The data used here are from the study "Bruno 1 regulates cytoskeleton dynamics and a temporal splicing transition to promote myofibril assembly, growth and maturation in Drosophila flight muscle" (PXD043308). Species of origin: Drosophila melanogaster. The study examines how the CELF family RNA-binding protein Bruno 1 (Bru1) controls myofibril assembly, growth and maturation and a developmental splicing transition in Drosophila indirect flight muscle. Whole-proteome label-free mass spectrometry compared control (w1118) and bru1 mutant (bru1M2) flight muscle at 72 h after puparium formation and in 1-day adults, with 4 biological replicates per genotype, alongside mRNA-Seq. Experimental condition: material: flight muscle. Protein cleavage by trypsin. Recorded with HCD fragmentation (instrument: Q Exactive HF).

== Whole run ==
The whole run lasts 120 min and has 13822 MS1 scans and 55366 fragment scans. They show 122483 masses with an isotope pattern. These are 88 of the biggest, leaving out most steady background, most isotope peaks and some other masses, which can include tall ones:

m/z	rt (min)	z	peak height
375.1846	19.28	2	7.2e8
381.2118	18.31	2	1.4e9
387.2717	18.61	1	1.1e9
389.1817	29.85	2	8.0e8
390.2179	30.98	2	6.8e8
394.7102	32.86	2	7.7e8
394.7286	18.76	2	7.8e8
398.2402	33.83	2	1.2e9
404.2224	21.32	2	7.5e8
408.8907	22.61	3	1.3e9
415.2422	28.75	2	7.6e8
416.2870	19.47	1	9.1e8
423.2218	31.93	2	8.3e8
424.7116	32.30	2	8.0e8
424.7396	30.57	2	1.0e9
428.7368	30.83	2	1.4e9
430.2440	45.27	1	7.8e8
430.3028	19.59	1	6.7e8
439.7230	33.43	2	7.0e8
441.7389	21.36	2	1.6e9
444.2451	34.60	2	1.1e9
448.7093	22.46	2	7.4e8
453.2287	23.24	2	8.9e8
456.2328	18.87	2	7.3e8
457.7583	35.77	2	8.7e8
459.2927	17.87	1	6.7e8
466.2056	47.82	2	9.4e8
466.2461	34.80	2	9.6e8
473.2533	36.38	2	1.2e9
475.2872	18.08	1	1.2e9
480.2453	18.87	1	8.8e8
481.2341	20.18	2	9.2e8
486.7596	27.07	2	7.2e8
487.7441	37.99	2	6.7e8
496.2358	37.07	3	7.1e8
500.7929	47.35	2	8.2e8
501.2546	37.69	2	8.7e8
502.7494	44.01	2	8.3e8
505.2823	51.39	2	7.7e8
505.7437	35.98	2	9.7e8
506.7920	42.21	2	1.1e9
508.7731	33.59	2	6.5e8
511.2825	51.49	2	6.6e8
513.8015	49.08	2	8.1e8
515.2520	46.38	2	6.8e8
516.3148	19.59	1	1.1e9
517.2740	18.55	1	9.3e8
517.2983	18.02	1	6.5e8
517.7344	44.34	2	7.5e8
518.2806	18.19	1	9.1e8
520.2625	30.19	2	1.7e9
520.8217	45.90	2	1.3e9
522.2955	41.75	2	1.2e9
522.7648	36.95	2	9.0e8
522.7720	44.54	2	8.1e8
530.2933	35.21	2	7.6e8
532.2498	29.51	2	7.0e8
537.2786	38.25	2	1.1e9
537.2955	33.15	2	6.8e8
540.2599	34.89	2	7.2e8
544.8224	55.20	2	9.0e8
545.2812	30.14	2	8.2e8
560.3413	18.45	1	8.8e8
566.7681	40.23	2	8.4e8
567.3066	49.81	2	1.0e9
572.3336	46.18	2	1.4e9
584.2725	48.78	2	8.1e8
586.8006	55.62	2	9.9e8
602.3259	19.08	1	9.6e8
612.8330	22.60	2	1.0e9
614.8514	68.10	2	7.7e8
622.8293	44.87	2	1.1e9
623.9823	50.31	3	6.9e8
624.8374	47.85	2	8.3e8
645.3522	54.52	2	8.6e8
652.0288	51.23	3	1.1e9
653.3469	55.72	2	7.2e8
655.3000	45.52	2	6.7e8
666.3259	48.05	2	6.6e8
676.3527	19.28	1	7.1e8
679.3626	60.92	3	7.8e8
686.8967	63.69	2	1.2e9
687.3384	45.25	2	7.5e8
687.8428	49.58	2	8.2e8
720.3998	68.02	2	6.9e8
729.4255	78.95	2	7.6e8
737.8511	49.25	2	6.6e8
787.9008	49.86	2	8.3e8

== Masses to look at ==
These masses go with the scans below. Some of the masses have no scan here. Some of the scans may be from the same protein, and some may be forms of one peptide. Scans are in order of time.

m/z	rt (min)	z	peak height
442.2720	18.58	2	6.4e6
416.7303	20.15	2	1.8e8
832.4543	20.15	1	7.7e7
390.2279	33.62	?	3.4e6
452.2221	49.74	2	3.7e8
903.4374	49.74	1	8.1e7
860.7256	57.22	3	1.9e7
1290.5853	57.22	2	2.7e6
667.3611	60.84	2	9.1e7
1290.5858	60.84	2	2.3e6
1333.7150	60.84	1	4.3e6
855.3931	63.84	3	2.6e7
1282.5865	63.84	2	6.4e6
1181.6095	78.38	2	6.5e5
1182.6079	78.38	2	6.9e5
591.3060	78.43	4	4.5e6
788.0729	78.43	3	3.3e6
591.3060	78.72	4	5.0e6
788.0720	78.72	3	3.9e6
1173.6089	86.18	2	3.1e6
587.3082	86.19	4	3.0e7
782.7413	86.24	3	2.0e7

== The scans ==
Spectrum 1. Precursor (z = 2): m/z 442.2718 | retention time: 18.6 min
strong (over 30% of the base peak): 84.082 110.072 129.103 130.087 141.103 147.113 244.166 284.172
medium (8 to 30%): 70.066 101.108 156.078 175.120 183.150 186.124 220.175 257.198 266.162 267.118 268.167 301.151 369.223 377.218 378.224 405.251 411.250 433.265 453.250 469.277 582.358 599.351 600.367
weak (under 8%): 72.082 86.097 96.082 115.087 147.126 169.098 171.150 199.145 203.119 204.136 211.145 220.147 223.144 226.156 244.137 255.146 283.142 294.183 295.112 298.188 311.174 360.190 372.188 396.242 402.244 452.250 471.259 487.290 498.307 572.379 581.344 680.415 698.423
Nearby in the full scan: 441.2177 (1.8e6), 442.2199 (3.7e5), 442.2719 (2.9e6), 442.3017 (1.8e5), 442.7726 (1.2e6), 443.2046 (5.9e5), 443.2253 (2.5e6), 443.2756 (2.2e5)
Peak labels: 147.113 y1; 284.172 y2; 498.307 y4; 599.351 y5; 698.423 y6; 487.290 b4; 600.367 b5; 369.223 b6^2+; 129.103 y1-H2O; 130.087 y1-NH3; 266.162 y2-H2O; 581.344 y5-H2O; 680.415 y6-H2O; 268.167 b2-NH3; 469.277 b4-H2O; 582.358 b5-H2O; 257.198 a2; 572.379 a5; 433.265 precursor-H2O^2+; 453.250 int. TTIH; 72.082 V immonium; 84.082 K-NH3 immonium; 86.097 L/I immonium; 101.108 K immonium; 110.072 H immonium
Peptide: K(+57.02)VTTIHK 80%; (+57.02)-KVTTIHK 10%
The site of the modification is ambiguous.
From: Isocitrate dehydrogenase (NAD(+)) 3 non-catalytic subunit gamma, isoform A (Idh3g, Q8MT18)

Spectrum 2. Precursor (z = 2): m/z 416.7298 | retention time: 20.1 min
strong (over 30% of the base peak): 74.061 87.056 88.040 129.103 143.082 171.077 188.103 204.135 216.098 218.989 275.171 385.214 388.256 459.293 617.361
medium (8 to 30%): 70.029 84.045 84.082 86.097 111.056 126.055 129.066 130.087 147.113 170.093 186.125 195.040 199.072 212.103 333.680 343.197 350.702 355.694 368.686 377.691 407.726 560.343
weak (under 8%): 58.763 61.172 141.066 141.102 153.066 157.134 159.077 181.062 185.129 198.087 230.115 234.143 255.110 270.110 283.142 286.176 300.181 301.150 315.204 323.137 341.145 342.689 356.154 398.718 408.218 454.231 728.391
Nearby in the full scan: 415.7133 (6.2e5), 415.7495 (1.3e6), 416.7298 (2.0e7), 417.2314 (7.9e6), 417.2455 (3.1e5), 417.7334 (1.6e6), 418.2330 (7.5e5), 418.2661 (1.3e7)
Peak labels: 147.113 y1; 204.135 y2; 275.171 y3; 388.256 y4; 459.293 y5; 560.343 y6; 617.361 y7; 216.098 b2; 129.103 y1-H2O; 130.087 y1-NH3; 186.125 y2-H2O; 300.181 y7-H2O^2+; 350.702 y8-H2O^2+; 198.087 b2-H2O; 199.072 b2-NH3; 255.110 b3-H2O; 356.154 b4-H2O; 87.056 a1; 188.103 a2; 407.726 precursor-H2O^2+; 408.218 precursor-NH3^2+; 129.066 int. AG; 141.066 int. TG-H2O; 157.134 int. AI-CO; 159.077 int. TG; 185.129 int. AI; 212.103 int. GTA-H2O; 230.115 int. GTA; 286.176 int. TAI; 343.197 int. GTAI; 74.061 T immonium; 84.082 K-NH3 immonium; 86.097 L/I immonium
Peptide: NTGTAIAGK 99%
From: Isocitrate dehydrogenase (NAD(+)) 3 non-catalytic subunit gamma, isoform A (Idh3g, Q8MT18)

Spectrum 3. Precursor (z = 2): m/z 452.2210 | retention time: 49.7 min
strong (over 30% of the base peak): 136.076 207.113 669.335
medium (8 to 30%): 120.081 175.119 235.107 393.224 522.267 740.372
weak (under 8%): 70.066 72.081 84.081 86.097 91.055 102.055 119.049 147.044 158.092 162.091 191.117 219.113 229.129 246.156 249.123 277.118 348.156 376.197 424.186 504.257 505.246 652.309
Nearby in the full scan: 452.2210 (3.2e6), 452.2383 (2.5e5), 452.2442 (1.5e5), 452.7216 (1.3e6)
Peak labels: 175.119 y1; 246.156 y2; 393.224 y3; 522.267 y4; 669.335 y5; 740.372 y6; 235.107 b2; 158.092 y1-NH3; 229.129 y2-NH3; 376.197 y3-NH3; 504.257 y4-H2O; 505.246 y4-NH3; 652.309 y5-NH3; 207.113 a2; 191.117 int. AF-CO; 219.113 int. AF; 249.123 int. FE-CO; 277.118 int. FE; 348.156 int. AFE; 424.186 int. FEF; 102.055 E immonium; 120.081 F immonium; 136.076 Y immonium
Peptide: YAFEFAR 99%
From: Isocitrate dehydrogenase (NAD(+)) 3 non-catalytic subunit gamma, isoform A (Idh3g, Q8MT18)

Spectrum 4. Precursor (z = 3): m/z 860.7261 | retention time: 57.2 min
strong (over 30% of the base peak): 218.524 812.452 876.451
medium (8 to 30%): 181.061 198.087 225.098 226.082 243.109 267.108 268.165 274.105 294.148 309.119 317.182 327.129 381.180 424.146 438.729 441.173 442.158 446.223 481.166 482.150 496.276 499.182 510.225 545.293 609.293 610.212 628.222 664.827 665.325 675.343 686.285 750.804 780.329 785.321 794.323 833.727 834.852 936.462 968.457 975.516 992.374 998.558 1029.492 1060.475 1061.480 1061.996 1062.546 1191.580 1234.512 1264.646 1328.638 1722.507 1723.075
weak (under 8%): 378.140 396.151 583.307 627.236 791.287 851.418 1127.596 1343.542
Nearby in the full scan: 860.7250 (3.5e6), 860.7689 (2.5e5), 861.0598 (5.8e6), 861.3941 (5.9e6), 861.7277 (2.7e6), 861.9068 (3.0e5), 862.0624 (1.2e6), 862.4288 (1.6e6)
Peak labels: 294.148 y2; 381.180 y3; 510.225 y4; 609.293 y5; 876.451 y8; 438.729 y8^2+; 975.516 y9; 1062.546 y10; 1191.580 y11; 1328.638 y12; 664.827 y12^2+; 851.418 y15^2+; 968.457 y17^2+; 1061.480 y19^2+; 243.109 b2; 317.182 y3-CH4SO; 446.223 y4-CH4SO; 545.293 y5-CH4SO; 812.452 y8-CH4SO; 1127.596 y11-CH4SO; 1264.646 y12-CH4SO; 936.462 y17-CH4SO^2+; 1029.492 y19-CH4SO^2+; 225.098 b2-H2O; 226.082 b2-NH3; 327.129 b3-NH3; 441.173 b4-H2O; 442.158 b4-NH3; 499.182 b5-NH3; 627.236 b6-H2O; 628.222 b6-NH3; 791.287 b7-NH3; 992.374 b9-H2O; 1234.512 b11-H2O; 686.285 b12-H2O^2+; 750.804 b13-H2O^2+; 794.323 b14-H2O^2+; 267.108 int. EH; 268.165 int. PGI; 274.105 int. TDG; 378.140 int. EHE-H2O; 396.151 int. EHE; 496.276 int. PGIVE; 583.307 int. PGIVES; 665.325 y12^2+ M+1
Peptide: QNTDGEYAMLEHESVPGIVESM(+15.99)K 99%
From: Isocitrate dehydrogenase (NAD(+)) 3 non-catalytic subunit gamma, isoform A (Idh3g, Q8MT18)

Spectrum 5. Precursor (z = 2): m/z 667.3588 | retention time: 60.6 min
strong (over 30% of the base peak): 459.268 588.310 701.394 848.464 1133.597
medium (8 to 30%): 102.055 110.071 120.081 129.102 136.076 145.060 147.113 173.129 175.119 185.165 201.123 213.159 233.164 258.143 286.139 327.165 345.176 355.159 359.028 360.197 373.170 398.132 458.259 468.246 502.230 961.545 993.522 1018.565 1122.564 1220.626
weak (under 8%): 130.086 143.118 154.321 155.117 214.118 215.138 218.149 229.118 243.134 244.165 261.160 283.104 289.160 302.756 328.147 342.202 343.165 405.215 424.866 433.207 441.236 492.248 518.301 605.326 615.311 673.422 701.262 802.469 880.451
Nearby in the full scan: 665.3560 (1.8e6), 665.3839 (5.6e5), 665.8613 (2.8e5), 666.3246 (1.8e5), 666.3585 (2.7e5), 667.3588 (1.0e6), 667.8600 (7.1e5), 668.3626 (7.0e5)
Peak labels: 175.119 y1; 289.160 y2; 360.197 y3; 459.268 y4; 588.310 y5; 701.394 y6; 848.464 y7; 961.545 y8; 1018.565 y9; 1133.597 y10; 1220.626 y11; 201.123 b2; 373.170 b4; 355.159 b4-H2O; 468.246 b5-H2O; 615.311 b6-H2O; 173.129 a2; 345.176 a4; 215.138 int. LE-CO; 229.118 int. EV; 233.164 int. LF-CO; 243.134 int. LE; 261.160 int. LF; 286.139 int. DGL; 342.202 int. LEV; 433.207 int. DGLF; 102.055 E immonium; 120.081 F immonium
Peptide: LSDGLFLEVANR 99%
From: Isocitrate dehydrogenase (NAD(+)) 3 non-catalytic subunit gamma, isoform A (Idh3g, Q8MT18)

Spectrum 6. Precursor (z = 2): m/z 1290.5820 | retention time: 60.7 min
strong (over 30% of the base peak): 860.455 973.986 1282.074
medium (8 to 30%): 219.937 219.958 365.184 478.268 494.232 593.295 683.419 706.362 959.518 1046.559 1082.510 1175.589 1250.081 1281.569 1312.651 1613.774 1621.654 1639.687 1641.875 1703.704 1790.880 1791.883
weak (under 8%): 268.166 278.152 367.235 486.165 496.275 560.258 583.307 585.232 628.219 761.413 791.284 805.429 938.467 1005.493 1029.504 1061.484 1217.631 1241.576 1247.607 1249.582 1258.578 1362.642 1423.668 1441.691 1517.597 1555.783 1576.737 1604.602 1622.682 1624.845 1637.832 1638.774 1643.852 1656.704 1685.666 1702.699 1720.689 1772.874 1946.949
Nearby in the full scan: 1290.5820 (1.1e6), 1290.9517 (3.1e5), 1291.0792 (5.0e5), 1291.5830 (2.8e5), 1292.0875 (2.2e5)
Peak labels: 278.152 y2; 365.184 y3; 494.232 y4; 593.295 y5; 860.455 y8; 959.518 y9; 1046.559 y10; 1175.589 y11; 1312.651 y12; 1441.691 y13; 1772.874 y16; 1061.484 y19^2+; 1621.654 b14; 1720.689 b15; 1423.668 y13-H2O; 628.219 b6-NH3; 791.284 b7-NH3; 1517.597 b13-NH3; 1604.602 b14-NH3; 1656.704 b15-CH4SO; 1702.699 b15-H2O; 1703.704 b15-NH3; 1258.578 precursor-CH4SO^2+; 1281.569 precursor-H2O^2+; 1282.074 precursor-NH3^2+; 268.166 int. PGI; 367.235 int. VPGI; 496.275 int. PGIVE; 583.307 int. PGIVES
Peptide: QNTDGEYAM(+15.99)LEHESVPGIVESMK 99%
From: Isocitrate dehydrogenase (NAD(+)) 3 non-catalytic subunit gamma, isoform A (Idh3g, Q8MT18)

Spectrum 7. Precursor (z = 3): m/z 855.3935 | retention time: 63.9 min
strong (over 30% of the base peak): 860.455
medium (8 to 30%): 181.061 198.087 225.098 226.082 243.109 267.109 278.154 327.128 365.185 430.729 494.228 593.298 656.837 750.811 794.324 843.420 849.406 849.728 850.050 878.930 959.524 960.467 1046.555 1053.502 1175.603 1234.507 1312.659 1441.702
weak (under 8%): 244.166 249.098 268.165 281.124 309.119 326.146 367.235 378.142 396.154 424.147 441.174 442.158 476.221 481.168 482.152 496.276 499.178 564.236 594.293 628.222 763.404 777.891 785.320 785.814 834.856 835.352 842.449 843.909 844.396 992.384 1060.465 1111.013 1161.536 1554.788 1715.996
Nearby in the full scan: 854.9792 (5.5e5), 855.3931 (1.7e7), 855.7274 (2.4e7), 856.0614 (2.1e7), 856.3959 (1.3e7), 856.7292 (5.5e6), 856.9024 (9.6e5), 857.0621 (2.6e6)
Against scan 6, this peptide measures about 15.99 Da lighter. Shared peaks include scan 6's y4, y5, y8, y9, y10, y11, y12 and y13. Shifted by that mass, divided by the ion's charge: scan 6's y19^2+ to 1053.502.
Peak labels: 278.154 y2; 365.185 y3; 494.228 y4; 593.298 y5; 763.404 y7; 860.455 y8; 430.729 y8^2+; 959.524 y9; 1046.555 y10; 1175.603 y11; 1312.659 y12; 656.837 y12^2+; 1441.702 y13; 1554.788 y14; 777.891 y14^2+; 843.420 y15^2+; 878.930 y16^2+; 960.467 y17^2+; 1053.502 y19^2+; 1111.013 y20^2+; 1161.536 y21^2+; 243.109 b2; 476.221 y4-H2O; 842.449 y8-H2O; 225.098 b2-H2O; 226.082 b2-NH3; 326.146 b3-H2O; 327.128 b3-NH3; 441.174 b4-H2O; 442.158 b4-NH3; 499.178 b5-NH3; 628.222 b6-NH3; 992.384 b9-H2O; 1234.507 b11-H2O; 750.811 b13-H2O^2+; 794.324 b14-H2O^2+; 249.098 int. EH-H2O; 267.109 int. EH; 268.165 int. PGI; 367.235 int. VPGI; 378.142 int. EHE-H2O; 396.154 int. EHE; 496.276 int. PGIVE
Peptide: QNTDGEYAMLEHESVPGIVESMK 99%
From: Isocitrate dehydrogenase (NAD(+)) 3 non-catalytic subunit gamma, isoform A (Idh3g, Q8MT18)

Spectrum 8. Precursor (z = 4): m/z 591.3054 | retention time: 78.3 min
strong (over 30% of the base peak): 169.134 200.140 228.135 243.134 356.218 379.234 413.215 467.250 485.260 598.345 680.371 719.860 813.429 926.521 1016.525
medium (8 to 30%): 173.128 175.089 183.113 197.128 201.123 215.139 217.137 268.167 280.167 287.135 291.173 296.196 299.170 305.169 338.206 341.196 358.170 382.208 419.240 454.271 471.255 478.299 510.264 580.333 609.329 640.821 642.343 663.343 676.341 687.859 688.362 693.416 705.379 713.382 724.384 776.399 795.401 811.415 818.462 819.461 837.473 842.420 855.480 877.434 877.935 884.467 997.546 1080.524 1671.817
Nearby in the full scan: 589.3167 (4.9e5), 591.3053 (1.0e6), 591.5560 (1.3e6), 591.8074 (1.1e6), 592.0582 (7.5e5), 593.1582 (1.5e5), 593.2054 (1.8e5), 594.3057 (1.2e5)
Peak labels: 341.196 y3; 454.271 y4; 705.379 y6; 818.462 y7; 1080.524 y9; 640.821 y11^2+; 676.341 y12^2+; 719.860 y13^2+; 776.399 y14^2+; 877.434 y16^2+; 228.135 b2; 299.170 b3; 413.215 b4; 510.264 b5; 609.329 b6; 680.371 b7; 811.415 b8; 688.362 y6-NH3; 1016.525 y9-CH4SO; 687.859 y13-CH4SO^2+; 663.343 b7-NH3; 200.140 a2; 268.167 int. PVA; 382.208 int. ANPV; 819.461 y7 M+1; 877.935 y16^2+ M+1
Peptide: NIANPVAMISASIDM(+15.99)LNHLGHK 99%
From: Isocitrate dehydrogenase (NAD(+)) 3 non-catalytic subunit gamma, isoform A (Idh3g, Q8MT18)

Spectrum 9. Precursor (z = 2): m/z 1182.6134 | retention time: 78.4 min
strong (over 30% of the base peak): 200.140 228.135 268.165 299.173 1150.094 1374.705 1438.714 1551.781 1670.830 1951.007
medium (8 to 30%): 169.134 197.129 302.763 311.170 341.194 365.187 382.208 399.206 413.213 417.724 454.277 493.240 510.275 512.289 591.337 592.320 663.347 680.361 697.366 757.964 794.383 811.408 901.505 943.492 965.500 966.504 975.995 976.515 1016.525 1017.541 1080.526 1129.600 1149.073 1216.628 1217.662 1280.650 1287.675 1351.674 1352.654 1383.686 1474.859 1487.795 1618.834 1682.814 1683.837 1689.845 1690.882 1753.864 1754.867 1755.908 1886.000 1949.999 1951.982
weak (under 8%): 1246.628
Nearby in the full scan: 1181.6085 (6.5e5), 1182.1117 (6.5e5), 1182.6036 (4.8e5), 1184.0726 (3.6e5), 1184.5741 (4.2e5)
Peak labels: 341.194 y3; 454.277 y4; 591.337 y5; 965.500 y8; 1080.526 y9; 1280.650 y11; 1351.674 y12; 1438.714 y13; 1551.781 y14; 1682.814 y15; 1753.864 y16; 1949.999 y18; 228.135 b2; 299.173 b3; 413.213 b4; 510.275 b5; 680.361 b7; 811.408 b8; 901.505 y8-CH4SO; 1016.525 y9-CH4SO; 1287.675 y12-CH4SO; 1374.705 y13-CH4SO; 1487.795 y14-CH4SO; 1618.834 y15-CH4SO; 1886.000 y18-CH4SO; 966.504 y18-H2O^2+; 493.240 b5-NH3; 592.320 b6-NH3; 663.347 b7-NH3; 794.383 b8-NH3; 1754.867 b17-NH3; 200.140 a2; 169.134 int. PV-CO; 197.129 int. PV; 268.165 int. PVA; 311.170 int. NPV; 382.208 int. ANPV; 399.206 int. PVAM; 512.289 int. PVAMI; 1951.007 y18 M+1
Peptide: NIANPVAMISASIDM(+15.99)LNHLGHK via the M+2 peak 99%
From: Isocitrate dehydrogenase (NAD(+)) 3 non-catalytic subunit gamma, isoform A (Idh3g, Q8MT18)

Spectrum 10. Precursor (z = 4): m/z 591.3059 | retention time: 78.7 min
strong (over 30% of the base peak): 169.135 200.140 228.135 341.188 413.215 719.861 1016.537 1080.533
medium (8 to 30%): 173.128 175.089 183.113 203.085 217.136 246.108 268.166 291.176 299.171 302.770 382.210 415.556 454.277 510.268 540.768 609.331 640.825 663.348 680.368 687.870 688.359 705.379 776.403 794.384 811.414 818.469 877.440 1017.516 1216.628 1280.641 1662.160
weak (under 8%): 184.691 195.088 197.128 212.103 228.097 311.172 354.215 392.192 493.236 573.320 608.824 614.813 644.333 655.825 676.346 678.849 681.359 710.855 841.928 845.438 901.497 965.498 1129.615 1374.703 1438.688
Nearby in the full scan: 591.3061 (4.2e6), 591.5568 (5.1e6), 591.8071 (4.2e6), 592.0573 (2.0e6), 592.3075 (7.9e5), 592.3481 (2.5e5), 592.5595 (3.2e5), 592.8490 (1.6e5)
Same precursor as scan 8 and at about the same time. Shared peaks include that scan's y6, y7, y9, y11^2+, y12^2+, y13^2+, y14^2+ and y16^2+.
Peak labels: 341.188 y3; 454.277 y4; 705.379 y6; 818.469 y7; 965.498 y8; 1080.533 y9; 540.768 y9^2+; 1280.641 y11; 640.825 y11^2+; 676.346 y12^2+; 719.861 y13^2+; 776.403 y14^2+; 841.928 y15^2+; 877.440 y16^2+; 228.135 b2; 299.171 b3; 413.215 b4; 510.268 b5; 609.331 b6; 680.368 b7; 811.414 b8; 688.359 y6-NH3; 901.497 y8-CH4SO; 1129.615 y10-CH4SO; 608.824 y11-CH4SO^2+; 710.855 y13-H2O^2+; 845.438 y16-CH4SO^2+; 493.236 b5-NH3; 663.348 b7-NH3; 794.384 b8-NH3; 200.140 a2; 169.135 int. PV-CO; 175.089 int. AM-CO; 195.088 int. GH; 197.128 int. PV; 203.085 int. AM; 212.103 int. NP; 228.097 int. SAS-H2O; 246.108 int. SAS; 268.166 int. PVA; 311.172 int. NPV; 382.210 int. ANPV
Peptide: NIANPVAMISASIDM(+15.99)LNHLGHK 99%
From: Isocitrate dehydrogenase (NAD(+)) 3 non-catalytic subunit gamma, isoform A (Idh3g, Q8MT18)

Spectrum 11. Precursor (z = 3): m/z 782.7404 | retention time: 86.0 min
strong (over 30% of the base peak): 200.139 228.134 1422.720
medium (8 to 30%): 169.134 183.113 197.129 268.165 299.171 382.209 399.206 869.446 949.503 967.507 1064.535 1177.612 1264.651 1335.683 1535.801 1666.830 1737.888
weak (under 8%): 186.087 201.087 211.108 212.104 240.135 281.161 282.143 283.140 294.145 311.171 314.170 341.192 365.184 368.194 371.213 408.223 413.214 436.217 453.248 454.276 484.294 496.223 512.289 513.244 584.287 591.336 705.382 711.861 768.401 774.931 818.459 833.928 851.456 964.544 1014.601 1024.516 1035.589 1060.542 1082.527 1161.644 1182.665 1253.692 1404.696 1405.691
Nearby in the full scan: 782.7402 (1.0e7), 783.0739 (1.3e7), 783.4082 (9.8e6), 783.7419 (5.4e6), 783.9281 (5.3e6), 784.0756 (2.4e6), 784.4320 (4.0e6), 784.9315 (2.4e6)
Relative to scan 8, the neutral mass is about 15.99 Da lighter. Shared peaks include that scan's b2, b3, b4, y3, y4, y6 and y7. Shifted by that mass, divided by the ion's charge: that scan's y9 to 1064.535, y13^2+ to 711.861, y14^2+ to 768.401, y16^2+ to 869.446.
Peak labels: 341.192 y3; 454.276 y4; 591.336 y5; 705.382 y6; 818.459 y7; 949.503 y8; 1064.535 y9; 1177.612 y10; 1264.651 y11; 1335.683 y12; 1422.720 y13; 711.861 y13^2+; 1535.801 y14; 768.401 y14^2+; 1666.830 y15; 833.928 y15^2+; 1737.888 y16; 869.446 y16^2+; 967.507 y18^2+; 1024.516 y19^2+; 228.134 b2; 299.171 b3; 413.214 b4; 1404.696 y13-H2O; 1405.691 y13-NH3; 211.108 b2-NH3; 281.161 b3-H2O; 282.143 b3-NH3; 200.139 a2; 169.134 int. PV-CO; 186.087 int. AN; 197.129 int. PV; 212.104 int. NP; 268.165 int. PVA; 283.140 int. ANP; 311.171 int. NPV; 382.209 int. ANPV; 399.206 int. PVAM; 512.289 int. PVAMI
Peptide: NIANPVAMISASIDMLNHLGHK 99%
From: Isocitrate dehydrogenase (NAD(+)) 3 non-catalytic subunit gamma, isoform A (Idh3g, Q8MT18)

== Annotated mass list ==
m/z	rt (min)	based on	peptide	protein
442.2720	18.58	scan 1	K(+57.02)VTTIHK (site uncertain)	Idh3g
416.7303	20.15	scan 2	NTGTAIAGK	Idh3g
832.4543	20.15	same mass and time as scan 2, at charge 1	NTGTAIAGK	Idh3g
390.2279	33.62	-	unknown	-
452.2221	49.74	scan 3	YAFEFAR	Idh3g
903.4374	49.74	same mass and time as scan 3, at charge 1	YAFEFAR	Idh3g
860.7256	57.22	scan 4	QNTDGEYAMLEHESVPGIVESM(+15.99)K	Idh3g
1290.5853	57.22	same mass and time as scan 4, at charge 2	QNTDGEYAMLEHESVPGIVESM(+15.99)K	Idh3g
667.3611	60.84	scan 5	LSDGLFLEVANR	Idh3g
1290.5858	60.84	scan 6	QNTDGEYAM(+15.99)LEHESVPGIVESMK	Idh3g
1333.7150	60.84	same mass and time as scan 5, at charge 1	LSDGLFLEVANR	Idh3g
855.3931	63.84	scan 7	QNTDGEYAMLEHESVPGIVESMK	Idh3g
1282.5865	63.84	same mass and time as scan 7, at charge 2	QNTDGEYAMLEHESVPGIVESMK	Idh3g
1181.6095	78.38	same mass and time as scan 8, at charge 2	NIANPVAMISASIDM(+15.99)LNHLGHK	Idh3g
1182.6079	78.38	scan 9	NIANPVAMISASIDM(+15.99)LNHLGHK via the M+2 peak	Idh3g
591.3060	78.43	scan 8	NIANPVAMISASIDM(+15.99)LNHLGHK	Idh3g
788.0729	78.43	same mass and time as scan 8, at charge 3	NIANPVAMISASIDM(+15.99)LNHLGHK	Idh3g
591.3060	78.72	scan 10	NIANPVAMISASIDM(+15.99)LNHLGHK	Idh3g
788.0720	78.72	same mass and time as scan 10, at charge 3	NIANPVAMISASIDM(+15.99)LNHLGHK	Idh3g
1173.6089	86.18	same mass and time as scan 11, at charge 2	NIANPVAMISASIDMLNHLGHK	Idh3g
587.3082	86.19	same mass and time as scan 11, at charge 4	NIANPVAMISASIDMLNHLGHK	Idh3g
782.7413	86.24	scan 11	NIANPVAMISASIDMLNHLGHK	Idh3g

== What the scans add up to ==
- Scans 1, 2, 3, 4, 5, 6, 7, 8, 9, 10 and 11: 6 peptides of Isocitrate dehydrogenase (NAD(+)) 3 non-catalytic subunit gamma, isoform A (Idh3g, Q8MT18). These scans cover residues 171-193, 206-212, 218-224, 230-241 and 315-345 of its 402 residues.